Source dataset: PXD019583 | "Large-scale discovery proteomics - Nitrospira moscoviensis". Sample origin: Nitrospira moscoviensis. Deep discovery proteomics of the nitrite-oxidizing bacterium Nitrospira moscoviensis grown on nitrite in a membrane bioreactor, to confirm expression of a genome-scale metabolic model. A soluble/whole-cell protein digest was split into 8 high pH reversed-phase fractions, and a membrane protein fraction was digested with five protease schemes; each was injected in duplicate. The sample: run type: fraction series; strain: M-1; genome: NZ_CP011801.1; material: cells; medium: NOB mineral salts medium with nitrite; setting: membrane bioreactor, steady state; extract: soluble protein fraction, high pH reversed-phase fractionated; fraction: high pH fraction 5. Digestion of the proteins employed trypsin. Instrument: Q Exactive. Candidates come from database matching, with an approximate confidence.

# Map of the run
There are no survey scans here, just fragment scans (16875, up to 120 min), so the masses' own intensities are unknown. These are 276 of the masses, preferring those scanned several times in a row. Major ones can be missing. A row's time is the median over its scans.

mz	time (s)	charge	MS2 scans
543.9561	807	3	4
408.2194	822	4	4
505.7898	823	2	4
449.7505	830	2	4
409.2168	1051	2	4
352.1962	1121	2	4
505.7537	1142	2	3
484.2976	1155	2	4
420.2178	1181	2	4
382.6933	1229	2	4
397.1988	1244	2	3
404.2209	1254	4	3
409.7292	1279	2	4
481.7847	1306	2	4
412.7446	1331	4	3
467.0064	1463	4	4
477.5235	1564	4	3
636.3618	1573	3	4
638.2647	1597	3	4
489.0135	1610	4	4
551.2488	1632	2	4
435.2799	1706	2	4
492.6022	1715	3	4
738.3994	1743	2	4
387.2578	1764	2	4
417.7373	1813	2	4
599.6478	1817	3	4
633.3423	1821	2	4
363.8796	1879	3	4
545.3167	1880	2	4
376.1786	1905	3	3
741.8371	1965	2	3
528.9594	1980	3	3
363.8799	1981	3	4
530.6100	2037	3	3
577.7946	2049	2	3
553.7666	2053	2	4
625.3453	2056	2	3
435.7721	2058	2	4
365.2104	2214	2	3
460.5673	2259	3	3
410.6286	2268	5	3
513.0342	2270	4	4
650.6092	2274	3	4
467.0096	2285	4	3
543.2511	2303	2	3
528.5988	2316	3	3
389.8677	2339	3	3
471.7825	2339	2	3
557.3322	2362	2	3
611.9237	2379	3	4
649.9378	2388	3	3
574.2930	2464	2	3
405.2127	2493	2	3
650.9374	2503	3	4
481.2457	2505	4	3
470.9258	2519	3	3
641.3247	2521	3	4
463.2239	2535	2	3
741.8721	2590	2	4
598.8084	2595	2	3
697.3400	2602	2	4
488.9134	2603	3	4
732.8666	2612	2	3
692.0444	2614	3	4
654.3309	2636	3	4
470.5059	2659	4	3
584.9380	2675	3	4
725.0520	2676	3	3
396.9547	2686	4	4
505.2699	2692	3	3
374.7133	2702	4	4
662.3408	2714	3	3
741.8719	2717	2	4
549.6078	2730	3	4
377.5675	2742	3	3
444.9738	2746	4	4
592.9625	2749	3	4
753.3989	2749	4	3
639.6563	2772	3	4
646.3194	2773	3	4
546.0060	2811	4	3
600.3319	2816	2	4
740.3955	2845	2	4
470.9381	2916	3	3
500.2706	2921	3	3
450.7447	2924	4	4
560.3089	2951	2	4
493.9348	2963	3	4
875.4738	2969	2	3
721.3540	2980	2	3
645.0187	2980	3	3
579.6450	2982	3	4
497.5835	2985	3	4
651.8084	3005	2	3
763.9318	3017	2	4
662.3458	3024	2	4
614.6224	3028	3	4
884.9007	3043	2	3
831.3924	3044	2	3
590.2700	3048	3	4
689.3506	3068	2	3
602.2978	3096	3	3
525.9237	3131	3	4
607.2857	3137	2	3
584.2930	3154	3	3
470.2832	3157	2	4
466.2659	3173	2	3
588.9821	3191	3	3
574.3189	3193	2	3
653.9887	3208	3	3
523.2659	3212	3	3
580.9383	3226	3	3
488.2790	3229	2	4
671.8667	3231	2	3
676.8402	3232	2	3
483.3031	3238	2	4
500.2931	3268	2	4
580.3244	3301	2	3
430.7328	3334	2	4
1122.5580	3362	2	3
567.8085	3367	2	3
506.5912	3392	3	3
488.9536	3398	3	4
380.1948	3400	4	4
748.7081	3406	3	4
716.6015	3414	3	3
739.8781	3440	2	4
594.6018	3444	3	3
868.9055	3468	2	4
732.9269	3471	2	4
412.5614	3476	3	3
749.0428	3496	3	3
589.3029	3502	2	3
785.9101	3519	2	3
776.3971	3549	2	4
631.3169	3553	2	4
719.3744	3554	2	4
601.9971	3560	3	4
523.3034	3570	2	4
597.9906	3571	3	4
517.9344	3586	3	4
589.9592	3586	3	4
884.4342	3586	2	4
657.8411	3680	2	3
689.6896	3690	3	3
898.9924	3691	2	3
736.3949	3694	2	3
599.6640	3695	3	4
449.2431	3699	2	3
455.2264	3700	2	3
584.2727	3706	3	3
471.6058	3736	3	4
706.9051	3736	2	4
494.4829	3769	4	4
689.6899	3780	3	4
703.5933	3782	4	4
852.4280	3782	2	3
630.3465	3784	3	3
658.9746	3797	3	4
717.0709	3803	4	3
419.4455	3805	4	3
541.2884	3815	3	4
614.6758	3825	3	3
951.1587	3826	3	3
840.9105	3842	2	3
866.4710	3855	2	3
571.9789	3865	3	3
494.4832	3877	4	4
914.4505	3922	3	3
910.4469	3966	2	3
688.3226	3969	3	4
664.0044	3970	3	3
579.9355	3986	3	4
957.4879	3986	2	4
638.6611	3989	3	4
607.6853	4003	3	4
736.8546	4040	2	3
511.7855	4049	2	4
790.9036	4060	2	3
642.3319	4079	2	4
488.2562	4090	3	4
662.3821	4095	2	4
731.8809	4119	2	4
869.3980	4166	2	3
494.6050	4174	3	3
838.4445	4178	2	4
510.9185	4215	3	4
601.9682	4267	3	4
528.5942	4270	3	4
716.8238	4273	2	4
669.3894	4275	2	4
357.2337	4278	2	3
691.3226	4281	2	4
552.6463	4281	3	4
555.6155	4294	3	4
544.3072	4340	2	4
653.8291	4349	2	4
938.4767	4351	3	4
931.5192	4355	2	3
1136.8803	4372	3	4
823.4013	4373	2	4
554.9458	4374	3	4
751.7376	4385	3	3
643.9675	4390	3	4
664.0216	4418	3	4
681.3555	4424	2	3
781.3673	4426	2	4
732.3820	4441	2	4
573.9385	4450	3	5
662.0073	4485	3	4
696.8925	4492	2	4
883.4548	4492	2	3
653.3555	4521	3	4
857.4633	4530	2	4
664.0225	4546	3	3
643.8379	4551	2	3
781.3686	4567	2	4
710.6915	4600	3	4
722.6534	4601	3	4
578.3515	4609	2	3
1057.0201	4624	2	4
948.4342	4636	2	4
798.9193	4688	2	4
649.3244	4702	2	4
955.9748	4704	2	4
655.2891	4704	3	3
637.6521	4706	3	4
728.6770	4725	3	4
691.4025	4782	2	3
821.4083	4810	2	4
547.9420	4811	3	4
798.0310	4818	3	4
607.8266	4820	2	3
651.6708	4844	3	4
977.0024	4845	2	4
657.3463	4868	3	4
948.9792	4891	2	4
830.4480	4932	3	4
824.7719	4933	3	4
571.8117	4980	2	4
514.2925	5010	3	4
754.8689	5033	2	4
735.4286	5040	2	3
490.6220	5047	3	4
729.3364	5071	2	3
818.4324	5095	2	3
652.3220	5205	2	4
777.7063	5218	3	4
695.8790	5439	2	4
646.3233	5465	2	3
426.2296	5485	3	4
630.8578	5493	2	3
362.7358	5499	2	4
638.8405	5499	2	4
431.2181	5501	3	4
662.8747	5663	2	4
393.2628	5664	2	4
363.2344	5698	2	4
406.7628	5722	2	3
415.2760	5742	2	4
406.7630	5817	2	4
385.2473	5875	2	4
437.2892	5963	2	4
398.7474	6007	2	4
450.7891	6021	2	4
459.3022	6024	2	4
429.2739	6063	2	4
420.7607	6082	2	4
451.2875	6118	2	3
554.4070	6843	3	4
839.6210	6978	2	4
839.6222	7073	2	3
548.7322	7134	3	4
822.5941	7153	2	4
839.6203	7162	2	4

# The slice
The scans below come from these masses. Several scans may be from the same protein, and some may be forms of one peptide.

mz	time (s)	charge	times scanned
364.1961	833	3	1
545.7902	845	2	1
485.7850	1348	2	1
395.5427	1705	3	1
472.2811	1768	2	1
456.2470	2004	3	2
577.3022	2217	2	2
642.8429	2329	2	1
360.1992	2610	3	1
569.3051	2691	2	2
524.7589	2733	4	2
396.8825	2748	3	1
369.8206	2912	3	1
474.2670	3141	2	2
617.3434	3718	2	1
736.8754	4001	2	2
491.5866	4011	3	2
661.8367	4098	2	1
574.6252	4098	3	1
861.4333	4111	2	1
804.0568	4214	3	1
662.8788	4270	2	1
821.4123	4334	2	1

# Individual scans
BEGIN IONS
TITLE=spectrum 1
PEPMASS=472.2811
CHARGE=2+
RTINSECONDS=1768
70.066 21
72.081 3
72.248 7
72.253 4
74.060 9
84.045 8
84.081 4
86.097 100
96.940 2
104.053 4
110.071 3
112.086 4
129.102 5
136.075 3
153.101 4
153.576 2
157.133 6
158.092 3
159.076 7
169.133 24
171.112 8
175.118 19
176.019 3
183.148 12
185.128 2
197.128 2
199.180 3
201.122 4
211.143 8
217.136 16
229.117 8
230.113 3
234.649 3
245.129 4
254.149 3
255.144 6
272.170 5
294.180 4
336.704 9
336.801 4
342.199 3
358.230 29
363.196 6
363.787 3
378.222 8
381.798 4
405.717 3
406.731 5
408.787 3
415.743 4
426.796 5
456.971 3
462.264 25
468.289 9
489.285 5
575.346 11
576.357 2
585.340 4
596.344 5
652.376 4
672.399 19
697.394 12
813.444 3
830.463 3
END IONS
Best match: LGTPIVSTR
Estimated probability: 99%
Protein: Serine hydroxymethyltransferase (glyA, A0A0K2G6K8)
Marked peaks: {"86.097": "imm. L/I", "462.264": "y4", "70.066": "imm. P", "672.399": "y6", "175.118": "y1", "183.148": "int(PI-CO)", "575.346": "y5", "336.704": "y6^2", "74.060": "imm. T", "171.112": "b2", "211.143": "int(PI)", "378.222": "y7-H2O^2", "159.076": "int(GT)", "363.196": "y3", "406.731": "y8-H2O^2", "153.101": "b2-H2O", "112.086": "imm. R-NH3", "72.081": "imm. V", "158.092": "y1-NH3", "830.463": "y8", "254.149": "b3-H2O", "813.444": "y8-NH3"}

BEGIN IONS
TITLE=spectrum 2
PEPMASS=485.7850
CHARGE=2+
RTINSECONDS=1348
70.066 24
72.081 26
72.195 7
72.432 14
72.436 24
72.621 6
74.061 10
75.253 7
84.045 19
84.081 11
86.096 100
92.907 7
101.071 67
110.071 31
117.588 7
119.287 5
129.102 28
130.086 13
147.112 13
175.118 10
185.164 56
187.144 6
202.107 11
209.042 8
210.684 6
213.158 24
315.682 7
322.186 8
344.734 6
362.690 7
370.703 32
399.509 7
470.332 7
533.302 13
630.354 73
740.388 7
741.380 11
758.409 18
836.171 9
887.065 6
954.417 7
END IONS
Best match: IVQPSGTIR
Estimated probability: 99%
Protein: histidine kinase (NITMOv2_0173, A0A0K2G6N9)
Marked peaks: {"86.096": "imm. L/I", "630.354": "y6", "101.071": "imm. Q", "185.164": "a2", "370.703": "y7-H2O^2", "72.081": "imm. V", "213.158": "b2", "70.066": "imm. P", "84.045": "imm. Q-NH3", "758.409": "y7", "533.302": "y5", "741.380": "y7-NH3", "175.118": "y1", "74.061": "imm. T", "315.682": "y6^2"}

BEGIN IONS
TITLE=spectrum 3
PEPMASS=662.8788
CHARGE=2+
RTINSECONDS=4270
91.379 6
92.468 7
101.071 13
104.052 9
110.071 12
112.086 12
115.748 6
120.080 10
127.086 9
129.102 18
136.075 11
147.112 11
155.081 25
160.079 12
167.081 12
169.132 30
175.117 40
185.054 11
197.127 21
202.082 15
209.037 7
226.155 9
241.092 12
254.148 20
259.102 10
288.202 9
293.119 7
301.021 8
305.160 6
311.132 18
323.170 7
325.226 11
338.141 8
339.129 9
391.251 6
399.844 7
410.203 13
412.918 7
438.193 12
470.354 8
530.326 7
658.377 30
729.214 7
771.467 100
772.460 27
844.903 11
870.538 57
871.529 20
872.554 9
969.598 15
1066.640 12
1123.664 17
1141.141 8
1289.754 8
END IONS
Best match: SNGPVVLQELIR
Estimated probability: 99%
Protein: Holliday junction branch migration complex subunit RuvA (ruvA, A0A0K2G854)
Marked peaks: {"771.467": "y6", "870.538": "y7", "175.117": "y1", "169.132": "int(PV-CO)", "658.377": "y5", "155.081": "int(GP)", "197.127": "int(PV)", "254.148": "int(GPV)", "1123.664": "y10", "202.082": "b2", "969.598": "y8", "101.071": "imm. Q", "438.193": "b5-NH3", "241.092": "b3-H2O", "1066.640": "y9", "112.086": "imm. R-NH3", "185.054": "b2-NH3", "259.102": "b3", "127.086": "int(GP-CO)", "339.129": "b4-NH3", "288.202": "y2", "338.141": "b4-H2O", "530.326": "y4"}

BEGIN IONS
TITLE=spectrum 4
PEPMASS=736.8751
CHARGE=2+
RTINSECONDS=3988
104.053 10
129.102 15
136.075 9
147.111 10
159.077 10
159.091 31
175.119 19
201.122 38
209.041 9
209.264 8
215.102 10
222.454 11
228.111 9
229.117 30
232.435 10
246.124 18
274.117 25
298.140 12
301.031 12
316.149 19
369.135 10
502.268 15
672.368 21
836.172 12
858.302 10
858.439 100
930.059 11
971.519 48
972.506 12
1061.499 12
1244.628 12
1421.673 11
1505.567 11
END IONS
Best match: VESWIGEAVAQGAR
Estimated probability: 99%
Protein: NAD-dependent aldehyde dehydrogenase (NITMOv2_4299, A0A0K2GIB6)
Marked peaks: {"858.439": "y9", "971.519": "y10", "201.122": "a2", "159.091": "imm. W", "229.117": "b2", "274.117": "int(SW)", "672.368": "y7", "175.119": "y1", "316.149": "b3", "246.124": "int(SW-CO)", "502.268": "y5", "1244.628": "y12", "298.140": "b3-H2O"}

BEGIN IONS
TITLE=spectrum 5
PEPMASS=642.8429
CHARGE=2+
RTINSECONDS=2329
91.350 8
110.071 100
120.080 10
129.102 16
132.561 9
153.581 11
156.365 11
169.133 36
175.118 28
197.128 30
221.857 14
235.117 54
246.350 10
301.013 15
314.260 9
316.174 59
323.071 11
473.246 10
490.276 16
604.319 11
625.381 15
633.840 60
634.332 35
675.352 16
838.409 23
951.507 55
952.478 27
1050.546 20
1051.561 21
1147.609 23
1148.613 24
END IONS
Best match: HPVIYANPAFR
Estimated probability: 99%
Protein: histidine kinase (NITMOv2_0173, A0A0K2G6N9)
Marked peaks: {"110.071": "imm. H", "633.840": "parent-H2O^2", "316.174": "b3-H2O", "951.507": "y8", "235.117": "b2", "169.133": "int(PV-CO)", "634.332": "parent-NH3^2", "197.128": "int(PV)", "175.118": "y1", "1148.613": "y10 M+1", "1147.609": "y10", "838.409": "y7", "1050.546": "y9", "490.276": "y4", "675.352": "y6", "604.319": "y5", "473.246": "y4-NH3", "120.080": "imm. F"}

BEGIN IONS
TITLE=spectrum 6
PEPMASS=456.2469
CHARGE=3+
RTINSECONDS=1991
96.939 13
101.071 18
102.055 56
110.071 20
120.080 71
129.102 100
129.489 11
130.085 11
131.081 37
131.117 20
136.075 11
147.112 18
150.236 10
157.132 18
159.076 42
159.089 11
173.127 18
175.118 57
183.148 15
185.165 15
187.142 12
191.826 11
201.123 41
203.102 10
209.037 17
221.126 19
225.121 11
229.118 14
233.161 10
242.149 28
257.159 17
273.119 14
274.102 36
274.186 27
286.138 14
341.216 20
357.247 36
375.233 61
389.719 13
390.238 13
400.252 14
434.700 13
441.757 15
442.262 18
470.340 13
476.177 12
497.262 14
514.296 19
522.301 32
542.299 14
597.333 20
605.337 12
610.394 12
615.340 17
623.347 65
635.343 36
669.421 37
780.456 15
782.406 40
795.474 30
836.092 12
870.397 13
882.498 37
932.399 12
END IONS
Best match: KGTLNTETFTVR
Estimated probability: 99%
Protein: Large ribosomal subunit protein bL19 (rplS, A0A0K2GG95)
Marked peaks: {"120.080": "imm. F", "623.347": "y5", "375.233": "y3", "175.118": "y1", "102.055": "imm. E", "522.301": "y4", "274.186": "y2", "597.333": "b6-H2O", "514.296": "b5", "615.340": "b6", "257.159": "y2-NH3", "400.252": "b4", "605.337": "y5-H2O"}

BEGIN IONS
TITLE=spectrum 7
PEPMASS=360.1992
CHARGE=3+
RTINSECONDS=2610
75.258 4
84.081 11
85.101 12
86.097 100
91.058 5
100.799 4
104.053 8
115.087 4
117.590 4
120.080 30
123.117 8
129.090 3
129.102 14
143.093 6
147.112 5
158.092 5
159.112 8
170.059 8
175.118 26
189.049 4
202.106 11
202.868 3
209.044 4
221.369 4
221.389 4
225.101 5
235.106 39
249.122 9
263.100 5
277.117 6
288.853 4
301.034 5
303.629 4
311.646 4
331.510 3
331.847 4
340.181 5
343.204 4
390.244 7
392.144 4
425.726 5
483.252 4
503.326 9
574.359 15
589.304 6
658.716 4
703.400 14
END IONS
Best match: IDFEALSKR
Estimated probability: 99%
Protein: Type I restriction enzyme endonuclease subunit (NITMOv2_1464, A0A0K2GA96)
Marked peaks: {"86.097": "imm. L/I", "235.106": "int(DF-CO)", "120.080": "imm. F", "175.118": "y1", "574.359": "y5", "703.400": "y6", "84.081": "imm. K-NH3", "249.122": "int(FE-CO)", "503.326": "y4", "390.244": "y3", "277.117": "int(FE)", "263.100": "int(DF)", "158.092": "y1-NH3", "392.144": "int(DFE)", "343.204": "y6-H2O^2", "483.252": "y8^2"}

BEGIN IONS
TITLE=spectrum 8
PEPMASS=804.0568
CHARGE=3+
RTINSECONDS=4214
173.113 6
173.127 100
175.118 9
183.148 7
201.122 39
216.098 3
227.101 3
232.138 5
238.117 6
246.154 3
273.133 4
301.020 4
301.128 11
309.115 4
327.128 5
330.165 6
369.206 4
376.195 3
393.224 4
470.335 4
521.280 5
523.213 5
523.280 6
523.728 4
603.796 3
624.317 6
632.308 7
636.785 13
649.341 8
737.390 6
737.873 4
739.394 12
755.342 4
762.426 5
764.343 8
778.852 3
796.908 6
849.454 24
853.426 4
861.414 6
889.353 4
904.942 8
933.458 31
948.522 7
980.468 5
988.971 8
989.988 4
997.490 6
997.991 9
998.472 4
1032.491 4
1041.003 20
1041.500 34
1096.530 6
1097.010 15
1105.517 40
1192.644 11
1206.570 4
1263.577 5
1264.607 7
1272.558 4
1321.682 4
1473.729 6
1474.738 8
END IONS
Best match: TVESQGSEDREPFVSLQQFAR
Estimated probability: 99%
Protein: Uncharacterized protein (NITMOv2_0210, A0A0K2G711)
Marked peaks: {"173.127": "a2", "1105.517": "y19^2", "201.122": "b2", "1041.500": "y18^2 M+1", "933.458": "y16^2", "849.454": "y7", "1041.003": "y18^2", "1097.010": "y19-NH3^2", "739.394": "y12^2", "1192.644": "y10", "175.118": "y1", "997.991": "y17^2 M+1", "649.341": "y5", "904.942": "y15^2", "988.971": "y17-NH3^2", "948.522": "y8", "632.308": "y5-NH3", "1096.530": "y19-H2O^2", "997.490": "y17^2", "796.908": "y13^2", "330.165": "b3", "521.280": "y4", "762.426": "y6", "1032.491": "y18-NH3^2", "1321.682": "y11", "393.224": "y3", "227.101": "int(EP)", "216.098": "int(SQ)", "246.154": "y2", "376.195": "y3-NH3"}

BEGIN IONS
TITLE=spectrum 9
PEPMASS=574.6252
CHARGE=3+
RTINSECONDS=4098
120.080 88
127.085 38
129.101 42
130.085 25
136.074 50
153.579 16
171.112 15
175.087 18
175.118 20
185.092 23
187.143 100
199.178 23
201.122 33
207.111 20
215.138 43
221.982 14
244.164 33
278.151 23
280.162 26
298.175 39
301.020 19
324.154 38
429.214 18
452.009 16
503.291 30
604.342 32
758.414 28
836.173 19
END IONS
Best match: TLSAVEESFGPTGTLGR
Estimated probability: 90%
Protein: Type I restriction enzyme endonuclease subunit (NITMOv2_1464, A0A0K2GA96)
Marked peaks: {"187.143": "a2", "120.080": "imm. F", "215.138": "b2", "604.342": "y6", "503.291": "y5", "758.414": "y8", "175.118": "y1"}

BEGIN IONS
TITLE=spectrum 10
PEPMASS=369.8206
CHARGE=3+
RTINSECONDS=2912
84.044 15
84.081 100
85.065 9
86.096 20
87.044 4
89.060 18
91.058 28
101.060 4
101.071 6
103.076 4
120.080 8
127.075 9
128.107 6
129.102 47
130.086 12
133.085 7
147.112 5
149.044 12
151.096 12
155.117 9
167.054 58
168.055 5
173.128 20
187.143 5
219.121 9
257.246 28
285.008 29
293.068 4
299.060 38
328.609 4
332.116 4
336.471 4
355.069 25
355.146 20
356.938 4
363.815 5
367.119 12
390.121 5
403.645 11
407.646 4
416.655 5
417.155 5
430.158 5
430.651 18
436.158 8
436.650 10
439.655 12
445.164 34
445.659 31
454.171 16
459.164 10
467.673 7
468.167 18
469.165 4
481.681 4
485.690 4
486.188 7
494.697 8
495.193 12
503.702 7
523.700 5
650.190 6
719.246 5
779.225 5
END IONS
Best match: unidentified

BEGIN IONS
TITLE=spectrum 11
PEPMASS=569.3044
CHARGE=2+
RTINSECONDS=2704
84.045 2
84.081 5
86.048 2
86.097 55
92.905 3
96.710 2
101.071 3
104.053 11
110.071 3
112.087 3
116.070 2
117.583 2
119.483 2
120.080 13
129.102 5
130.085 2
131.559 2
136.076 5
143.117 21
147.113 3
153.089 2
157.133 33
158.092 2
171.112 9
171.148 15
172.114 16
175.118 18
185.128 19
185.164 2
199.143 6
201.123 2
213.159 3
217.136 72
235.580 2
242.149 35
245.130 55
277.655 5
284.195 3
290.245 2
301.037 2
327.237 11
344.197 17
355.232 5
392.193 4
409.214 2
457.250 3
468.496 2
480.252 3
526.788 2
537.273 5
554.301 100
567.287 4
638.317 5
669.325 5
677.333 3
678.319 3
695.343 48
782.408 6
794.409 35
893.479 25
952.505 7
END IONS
Best match: MIVVGASAYAR
Estimated probability: 99%
Protein: Serine hydroxymethyltransferase (glyA, A0A0K2G6K8)
Marked peaks: {"217.136": "a2", "245.130": "b2", "86.097": "imm. L/I", "695.343": "y7", "794.409": "y8", "893.479": "y9", "175.118": "y1", "344.197": "b3", "171.148": "int(VV-CO)", "104.053": "imm. M", "199.143": "int(VV)", "136.076": "imm. Y", "638.317": "y6", "567.287": "y5", "392.193": "y3-NH3", "480.252": "y4", "678.319": "y7-NH3", "677.333": "y7-H2O", "213.159": "int(IV)", "112.087": "imm. R-NH3", "185.164": "int(IV-CO)", "409.214": "y3", "158.092": "y1-NH3"}
Apparently also in the isolation window: ALGIIDPGPQR, 2+, precursor 568.82. Ions: b2 185.128, b3 242.149, b4 355.232, y4 457.250, y5 554.301, y6 669.325, y7 782.408

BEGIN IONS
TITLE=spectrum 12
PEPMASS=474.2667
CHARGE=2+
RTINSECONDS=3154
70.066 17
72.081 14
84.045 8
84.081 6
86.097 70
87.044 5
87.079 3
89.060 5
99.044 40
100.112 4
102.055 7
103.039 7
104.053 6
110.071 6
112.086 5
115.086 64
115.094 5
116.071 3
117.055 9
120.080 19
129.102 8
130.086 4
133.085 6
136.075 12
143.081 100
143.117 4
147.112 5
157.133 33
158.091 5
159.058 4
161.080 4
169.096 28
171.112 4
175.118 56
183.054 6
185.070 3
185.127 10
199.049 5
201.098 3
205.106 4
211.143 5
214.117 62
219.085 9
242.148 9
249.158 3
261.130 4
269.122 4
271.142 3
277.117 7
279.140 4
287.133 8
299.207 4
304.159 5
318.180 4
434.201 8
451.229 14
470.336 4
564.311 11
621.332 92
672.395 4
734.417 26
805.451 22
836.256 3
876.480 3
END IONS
Best match: AAALGLFER
Estimated probability: 99%
Protein: Uncharacterized protein (NITMOv2_0210, A0A0K2G711)
Marked peaks: {"143.081": "b2", "621.332": "y5", "86.097": "imm. L/I", "115.086": "a2", "214.117": "b3", "175.118": "y1", "157.133": "int(AL-CO)", "734.417": "y6", "805.451": "y7", "120.080": "imm. F", "451.229": "y3", "564.311": "y4", "185.127": "int(AL)", "242.148": "int(ALG)", "434.201": "y3-NH3", "84.045": "imm. E-H2O", "287.133": "y2-NH3", "277.117": "int(FE)", "102.055": "imm. E", "112.086": "imm. R-NH3", "158.091": "y1-NH3", "304.159": "y2", "143.117": "int(LG-CO)", "171.112": "int(LG)", "318.180": "int(GLF)"}

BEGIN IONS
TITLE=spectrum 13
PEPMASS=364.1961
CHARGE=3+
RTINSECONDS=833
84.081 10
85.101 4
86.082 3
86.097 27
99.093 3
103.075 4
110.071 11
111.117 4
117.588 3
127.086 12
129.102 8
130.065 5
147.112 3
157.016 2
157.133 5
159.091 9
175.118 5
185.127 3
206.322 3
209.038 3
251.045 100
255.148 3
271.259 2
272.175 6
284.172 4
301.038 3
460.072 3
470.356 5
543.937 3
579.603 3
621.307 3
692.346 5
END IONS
Best match: VWLAEAHHK
Estimated probability: 98%
Protein: Uncharacterized protein (NITMOv2_0210, A0A0K2G711)
Marked peaks: {"86.097": "imm. L/I", "110.071": "imm. H", "84.081": "imm. K-NH3", "159.091": "imm. W", "129.102": "y1-H2O", "692.346": "y6", "284.172": "y2", "621.307": "y5", "147.112": "y1"}

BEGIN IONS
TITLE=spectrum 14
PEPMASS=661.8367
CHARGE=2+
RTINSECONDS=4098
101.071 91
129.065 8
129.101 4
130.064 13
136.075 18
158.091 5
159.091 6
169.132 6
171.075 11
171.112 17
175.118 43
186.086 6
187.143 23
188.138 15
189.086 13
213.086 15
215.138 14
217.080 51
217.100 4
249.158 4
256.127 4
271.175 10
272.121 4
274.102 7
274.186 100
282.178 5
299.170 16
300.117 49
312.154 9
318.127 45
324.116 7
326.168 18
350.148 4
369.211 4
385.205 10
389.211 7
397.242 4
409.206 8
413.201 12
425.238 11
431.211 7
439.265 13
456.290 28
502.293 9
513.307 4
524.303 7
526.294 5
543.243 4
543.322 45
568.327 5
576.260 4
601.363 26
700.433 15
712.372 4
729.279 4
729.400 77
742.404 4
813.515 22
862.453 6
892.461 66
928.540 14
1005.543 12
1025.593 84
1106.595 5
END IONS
Best match: TDTLYWSPALR
Estimated probability: 99%
Protein: histidine kinase (NITMOv2_0173, A0A0K2G6N9)
Marked peaks: {"729.400": "y6", "892.461": "y7", "217.080": "b2", "300.117": "b3-H2O", "543.322": "y5", "318.127": "b3", "175.118": "y1", "456.290": "y4", "187.143": "int(TL-CO)", "136.075": "imm. Y", "215.138": "int(TL)", "439.265": "y4-NH3", "189.086": "a2", "1005.543": "y8", "413.201": "b4-H2O", "271.175": "y2-NH3", "431.211": "b4", "159.091": "imm. W", "158.091": "y1-NH3", "526.294": "y5-NH3", "1106.595": "y9", "282.178": "int(PAL)", "712.372": "y6-NH3", "350.148": "int(YW)", "369.211": "int(SPAL)", "576.260": "b5-H2O", "256.127": "int(SPA)"}
Apparently also in the isolation window: LGQPDLVVIDVR, 2+, precursor 662.38. Ions: b2 171.112, y2 274.186, b3 299.170, y3 389.211, y4 502.293, y5 601.363, y6 700.433, y7 813.515, y8 928.540, y9 1025.593

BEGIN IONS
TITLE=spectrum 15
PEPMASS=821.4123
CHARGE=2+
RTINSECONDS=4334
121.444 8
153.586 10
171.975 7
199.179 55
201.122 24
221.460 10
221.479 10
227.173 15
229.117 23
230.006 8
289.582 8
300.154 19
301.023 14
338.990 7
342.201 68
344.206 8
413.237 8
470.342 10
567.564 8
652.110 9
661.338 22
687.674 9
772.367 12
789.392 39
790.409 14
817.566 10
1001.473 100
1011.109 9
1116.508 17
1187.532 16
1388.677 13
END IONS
Best match: LIDLADPDQPFNAGR
Estimated probability: 99%
Protein: tRNA dimethylallyltransferase (miaA, A0A0K2GGJ2)
Marked peaks: {"1001.473": "y9", "342.201": "b3", "199.179": "a2", "789.392": "y7", "201.122": "int(ID-CO)", "229.117": "int(ID)", "661.338": "y6", "300.154": "int(DLA)", "1116.508": "y10", "1187.532": "y11", "227.173": "b2", "772.367": "y7-NH3", "413.237": "int(IDLA)"}

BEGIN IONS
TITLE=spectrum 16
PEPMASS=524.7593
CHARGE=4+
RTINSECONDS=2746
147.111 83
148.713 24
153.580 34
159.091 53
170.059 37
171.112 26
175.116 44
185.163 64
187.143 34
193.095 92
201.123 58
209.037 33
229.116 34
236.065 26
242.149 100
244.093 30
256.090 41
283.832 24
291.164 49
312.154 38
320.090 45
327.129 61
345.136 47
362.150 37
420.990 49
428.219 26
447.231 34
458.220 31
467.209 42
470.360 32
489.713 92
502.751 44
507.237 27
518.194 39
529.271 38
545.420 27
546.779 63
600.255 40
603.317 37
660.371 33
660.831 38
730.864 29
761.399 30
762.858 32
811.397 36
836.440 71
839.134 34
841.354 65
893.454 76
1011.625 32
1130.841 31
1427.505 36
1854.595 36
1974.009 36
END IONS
Best match: AGDTILGM[+15.9949]DLAQGGHLTHGSK at M+1
Estimated probability: 99%
Protein: Serine hydroxymethyltransferase (glyA, A0A0K2G6K8)
Marked peaks: {"147.111": "y1", "893.454": "y9", "836.440": "y8", "546.779": "y11^2", "327.129": "b4-H2O", "291.164": "y3", "345.136": "b4", "320.090": "int(GM[+15.9949]D)", "502.751": "y10-NH3^2", "660.831": "y13^2", "529.271": "y5", "603.317": "y12^2", "447.231": "y9^2", "762.858": "y15^2", "458.220": "b5", "761.399": "y7-H2O", "244.093": "b3", "730.864": "y15-CH4SO^2", "428.219": "y4"}

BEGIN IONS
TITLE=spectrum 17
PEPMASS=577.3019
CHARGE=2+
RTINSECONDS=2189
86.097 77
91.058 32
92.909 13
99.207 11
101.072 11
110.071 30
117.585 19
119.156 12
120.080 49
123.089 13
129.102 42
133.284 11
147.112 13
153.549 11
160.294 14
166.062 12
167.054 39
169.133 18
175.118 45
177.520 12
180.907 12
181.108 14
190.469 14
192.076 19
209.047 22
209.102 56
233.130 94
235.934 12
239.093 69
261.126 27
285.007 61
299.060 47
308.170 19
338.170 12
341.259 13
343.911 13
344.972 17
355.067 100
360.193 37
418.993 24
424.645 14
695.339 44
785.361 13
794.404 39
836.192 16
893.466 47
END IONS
Compared with scan 11, the neutral mass is about 16.00 Da heavier. The peaks in common include scan 11's y1, y7, y8 and y9. Moved by the same mass: that scan's b2 to 261.126, b3 to 360.193.
Best match: M[+15.9949]IVVGASAYAR
Estimated probability: 90%
Protein: Serine hydroxymethyltransferase (glyA, A0A0K2G6K8)
Marked peaks: {"233.130": "a2", "86.097": "imm. L/I", "893.466": "y9", "175.118": "y1", "695.339": "y7", "794.404": "y8", "360.193": "b3", "261.126": "b2"}

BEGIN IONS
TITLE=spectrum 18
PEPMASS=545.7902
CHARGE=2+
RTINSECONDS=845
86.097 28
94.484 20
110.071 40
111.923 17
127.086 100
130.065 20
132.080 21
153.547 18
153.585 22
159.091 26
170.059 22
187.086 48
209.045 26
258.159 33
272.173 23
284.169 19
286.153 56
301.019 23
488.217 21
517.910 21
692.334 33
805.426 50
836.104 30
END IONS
Best match: VWLAEAHHK
Estimated probability: 90%
Protein: Uncharacterized protein (NITMOv2_0210, A0A0K2G711)
Marked peaks: {"286.153": "b2", "805.426": "y7", "110.071": "imm. H", "692.334": "y6", "258.159": "a2", "86.097": "imm. L/I", "159.091": "imm. W", "284.169": "y2"}

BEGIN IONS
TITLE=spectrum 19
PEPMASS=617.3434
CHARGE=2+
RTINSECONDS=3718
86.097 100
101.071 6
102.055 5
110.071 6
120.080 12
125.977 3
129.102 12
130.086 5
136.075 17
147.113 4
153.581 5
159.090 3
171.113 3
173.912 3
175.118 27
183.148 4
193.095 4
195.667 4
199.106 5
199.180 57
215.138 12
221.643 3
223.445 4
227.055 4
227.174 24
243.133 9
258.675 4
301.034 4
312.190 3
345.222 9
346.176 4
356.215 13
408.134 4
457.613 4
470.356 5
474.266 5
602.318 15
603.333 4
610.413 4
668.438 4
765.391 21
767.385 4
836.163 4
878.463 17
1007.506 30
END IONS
Best match: LLELYQEAVR
Estimated probability: 99%
Protein: asparagine synthase (glutamine-hydrolyzing) (NITMOv2_3394, A0A0K2GFQ5)
Marked peaks: {"86.097": "imm. L/I", "199.180": "a2", "1007.506": "y8", "175.118": "y1", "227.174": "b2", "765.391": "y6", "136.075": "imm. Y", "878.463": "y7", "602.318": "y5", "356.215": "b3", "215.138": "int(LE-CO)", "243.133": "int(LE)", "345.222": "y3", "101.071": "imm. Q", "102.055": "imm. E", "474.266": "y4", "171.113": "int(AV)"}

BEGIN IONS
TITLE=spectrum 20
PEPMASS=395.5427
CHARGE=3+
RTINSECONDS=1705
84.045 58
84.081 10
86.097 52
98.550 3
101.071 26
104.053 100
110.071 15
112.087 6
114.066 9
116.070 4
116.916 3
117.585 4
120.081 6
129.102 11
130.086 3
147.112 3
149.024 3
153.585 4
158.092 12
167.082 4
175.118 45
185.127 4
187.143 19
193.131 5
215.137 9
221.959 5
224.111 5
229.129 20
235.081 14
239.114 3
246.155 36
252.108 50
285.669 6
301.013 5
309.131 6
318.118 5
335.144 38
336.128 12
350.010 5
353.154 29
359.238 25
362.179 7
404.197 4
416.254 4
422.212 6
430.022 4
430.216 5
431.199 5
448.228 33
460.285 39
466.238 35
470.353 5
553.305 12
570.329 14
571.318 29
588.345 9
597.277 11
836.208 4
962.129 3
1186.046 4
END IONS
Best match: NHTLMQTIAR
Estimated probability: 99%
Protein: Type I restriction enzyme endonuclease subunit (NITMOv2_1464, A0A0K2GA96)
Marked peaks: {"104.053": "imm. M", "84.045": "imm. Q-NH3", "86.097": "imm. L/I", "252.108": "b2", "175.118": "y1", "460.285": "y4", "335.144": "b3-H2O", "246.155": "y2", "466.238": "b4", "448.228": "b4-H2O", "353.154": "b3", "571.318": "y5-NH3", "101.071": "imm. Q", "359.238": "y3", "229.129": "y2-NH3", "187.143": "int(TL-CO)", "110.071": "imm. H", "235.081": "b2-NH3", "570.329": "y5-H2O", "158.092": "y1-NH3", "336.128": "b3-NH3", "597.277": "b5", "588.345": "y5", "215.137": "int(TL)", "112.087": "imm. R-NH3", "285.669": "y5-H2O^2", "224.111": "a2", "185.127": "int(IA)", "239.114": "int(HT)"}

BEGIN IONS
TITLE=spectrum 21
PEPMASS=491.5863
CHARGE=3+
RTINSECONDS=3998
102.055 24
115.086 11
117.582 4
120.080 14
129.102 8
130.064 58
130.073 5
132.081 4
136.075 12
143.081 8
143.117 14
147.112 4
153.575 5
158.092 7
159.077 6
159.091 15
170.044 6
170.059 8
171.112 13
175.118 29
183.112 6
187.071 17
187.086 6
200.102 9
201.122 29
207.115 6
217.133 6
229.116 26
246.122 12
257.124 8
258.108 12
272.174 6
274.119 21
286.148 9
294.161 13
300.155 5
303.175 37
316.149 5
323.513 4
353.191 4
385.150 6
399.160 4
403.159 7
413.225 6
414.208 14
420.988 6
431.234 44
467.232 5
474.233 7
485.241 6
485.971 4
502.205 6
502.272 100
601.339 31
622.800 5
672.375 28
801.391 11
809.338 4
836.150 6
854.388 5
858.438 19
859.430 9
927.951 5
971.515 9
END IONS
Same neutral mass as scan 4, in a different charge state and at about the same time. Shared peaks include scan 4's b2, b3, y1, y5, y7, y9 and y10.
Best match: VESWIGEAVAQGAR
Estimated probability: 99%
Protein: NAD-dependent aldehyde dehydrogenase (NITMOv2_4299, A0A0K2GIB6)
Marked peaks: {"502.272": "y5", "431.234": "y4", "303.175": "y3", "601.339": "y6", "175.118": "y1", "201.122": "a2", "672.375": "y7", "229.116": "b2", "102.055": "imm. E", "274.119": "int(SW)", "858.438": "y9", "187.071": "int(GE)", "159.091": "imm. W", "143.117": "int(IG-CO)", "414.208": "y4-NH3", "171.112": "int(IG)", "246.122": "int(SW-CO)", "258.108": "int(GEA)", "286.148": "y3-NH3", "971.515": "y10", "200.102": "int(AQ)", "257.124": "int(AQG)", "158.092": "y1-NH3", "403.159": "int(ESW)", "485.241": "y5-NH3", "159.077": "int(GE-CO)", "413.225": "y4-H2O", "385.150": "int(ESW-H2O)", "316.149": "b3", "300.155": "int(IGE)", "854.388": "b8-H2O"}

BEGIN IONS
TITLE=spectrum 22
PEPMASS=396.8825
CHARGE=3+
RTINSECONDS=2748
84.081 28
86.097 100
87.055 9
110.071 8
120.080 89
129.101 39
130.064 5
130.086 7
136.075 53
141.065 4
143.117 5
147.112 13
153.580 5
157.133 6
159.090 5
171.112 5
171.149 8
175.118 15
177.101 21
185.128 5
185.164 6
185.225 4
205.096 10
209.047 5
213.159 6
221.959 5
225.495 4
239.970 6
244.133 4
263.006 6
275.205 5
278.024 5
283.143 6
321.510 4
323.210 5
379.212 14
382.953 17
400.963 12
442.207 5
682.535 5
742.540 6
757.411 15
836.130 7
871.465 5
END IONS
Best match: LGFNPEDLKR
Estimated probability: 50%
Could also be: something else, probability 50%
Protein: General secretion pathway protein E (gspE, A0A0K2GFM8), if the peptide is right
Marked peaks: {"86.097": "imm. L/I", "120.080": "imm. F", "84.081": "imm. K-NH3", "177.101": "int(GF-CO)", "757.411": "y6", "175.118": "y1", "379.212": "y6^2", "205.096": "int(GF)", "87.055": "imm. N", "871.465": "y7", "143.117": "a2", "171.112": "b2"}

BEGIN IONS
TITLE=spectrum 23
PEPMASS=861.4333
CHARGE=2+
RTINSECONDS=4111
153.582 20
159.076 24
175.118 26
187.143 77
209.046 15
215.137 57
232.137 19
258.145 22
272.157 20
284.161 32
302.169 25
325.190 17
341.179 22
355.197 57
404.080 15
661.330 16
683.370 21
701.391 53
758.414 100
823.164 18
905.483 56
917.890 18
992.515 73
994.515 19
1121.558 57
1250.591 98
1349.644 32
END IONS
The same neutral mass as scan 9, in a different charge state and at about the same time. Shared peaks include that scan's b2, y1 and y8.
Best match: TLSAVEESFGPTGTLGR
Estimated probability: 99%
Protein: Type I restriction enzyme endonuclease subunit (NITMOv2_1464, A0A0K2GA96)
Marked peaks: {"758.414": "y8", "1250.591": "y12", "187.143": "a2", "992.515": "y10", "215.137": "b2", "1121.558": "y11", "355.197": "b4-H2O", "905.483": "y9", "701.391": "y7", "1349.644": "y13", "284.161": "b3-H2O", "175.118": "y1", "302.169": "b3", "159.076": "int(SA)", "258.145": "int(SAV)", "272.157": "int(LSA)", "232.137": "y2"}

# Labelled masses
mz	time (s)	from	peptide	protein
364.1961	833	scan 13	VWLAEAHHK	Uncharacterized protein (A0A0K2G711)
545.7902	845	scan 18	VWLAEAHHK	Uncharacterized protein (A0A0K2G711)
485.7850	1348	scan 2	IVQPSGTIR	histidine kinase (A0A0K2G6N9)
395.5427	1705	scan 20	NHTLMQTIAR	Type I restriction enzyme endonuclease subunit (A0A0K2GA96)
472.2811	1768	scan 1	LGTPIVSTR	glyA
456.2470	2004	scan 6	KGTLNTETFTVR	rplS
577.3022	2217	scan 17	M[+15.9949]IVVGASAYAR	glyA
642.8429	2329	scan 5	HPVIYANPAFR	histidine kinase (A0A0K2G6N9)
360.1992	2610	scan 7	IDFEALSKR	Type I restriction enzyme endonuclease subunit (A0A0K2GA96)
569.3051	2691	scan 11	MIVVGASAYAR	glyA
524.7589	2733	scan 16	AGDTILGM[+15.9949]DLAQGGHLTHGSK at M+1	glyA
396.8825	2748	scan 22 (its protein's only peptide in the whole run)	LGFNPEDLKR (uncertain)	gspE, if the peptide is right (rests on one peptide)
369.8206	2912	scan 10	unassigned	-
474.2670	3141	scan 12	AAALGLFER	Uncharacterized protein (A0A0K2G711)
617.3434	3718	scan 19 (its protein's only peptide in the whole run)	LLELYQEAVR	asparagine synthase (glutamine-hydrolyzing) (A0A0K2GFQ5) (rests on one peptide)
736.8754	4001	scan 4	VESWIGEAVAQGAR	NAD-dependent aldehyde dehydrogenase (A0A0K2GIB6)
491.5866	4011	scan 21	VESWIGEAVAQGAR	NAD-dependent aldehyde dehydrogenase (A0A0K2GIB6)
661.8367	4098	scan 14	TDTLYWSPALR	histidine kinase (A0A0K2G6N9)
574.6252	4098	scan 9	TLSAVEESFGPTGTLGR	Type I restriction enzyme endonuclease subunit (A0A0K2GA96)
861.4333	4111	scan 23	TLSAVEESFGPTGTLGR	Type I restriction enzyme endonuclease subunit (A0A0K2GA96)
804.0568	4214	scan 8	TVESQGSEDREPFVSLQQFAR	Uncharacterized protein (A0A0K2G711)
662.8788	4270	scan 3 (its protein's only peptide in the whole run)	SNGPVVLQELIR	ruvA (rests on one peptide)
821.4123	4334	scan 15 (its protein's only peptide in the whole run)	LIDLADPDQPFNAGR	miaA (rests on one peptide)

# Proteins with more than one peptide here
- Scans 1, 11, 16 and 17: 3 peptides of Serine hydroxymethyltransferase (glyA, A0A0K2G6K8). These scans cover residues 115-135, 173-183 and 365-373 of its 420 residues.
- Scans 2, 5 and 14: 3 peptides of histidine kinase (NITMOv2_0173, A0A0K2G6N9). These scans cover residues 53-63, 247-255 and 444-454 of its 956 residues.
- Scans 7, 9, 20 and 23: 3 peptides of Type I restriction enzyme endonuclease subunit (NITMOv2_1464, A0A0K2GA96). These scans cover residues 26-42, 672-681 and 868-876 of its 1060 residues.
- Scans 8, 12, 13 and 18: 3 peptides of Uncharacterized protein (NITMOv2_0210, A0A0K2G711). These scans cover residues 206-226, 259-267 and 313-321 of its 381 residues.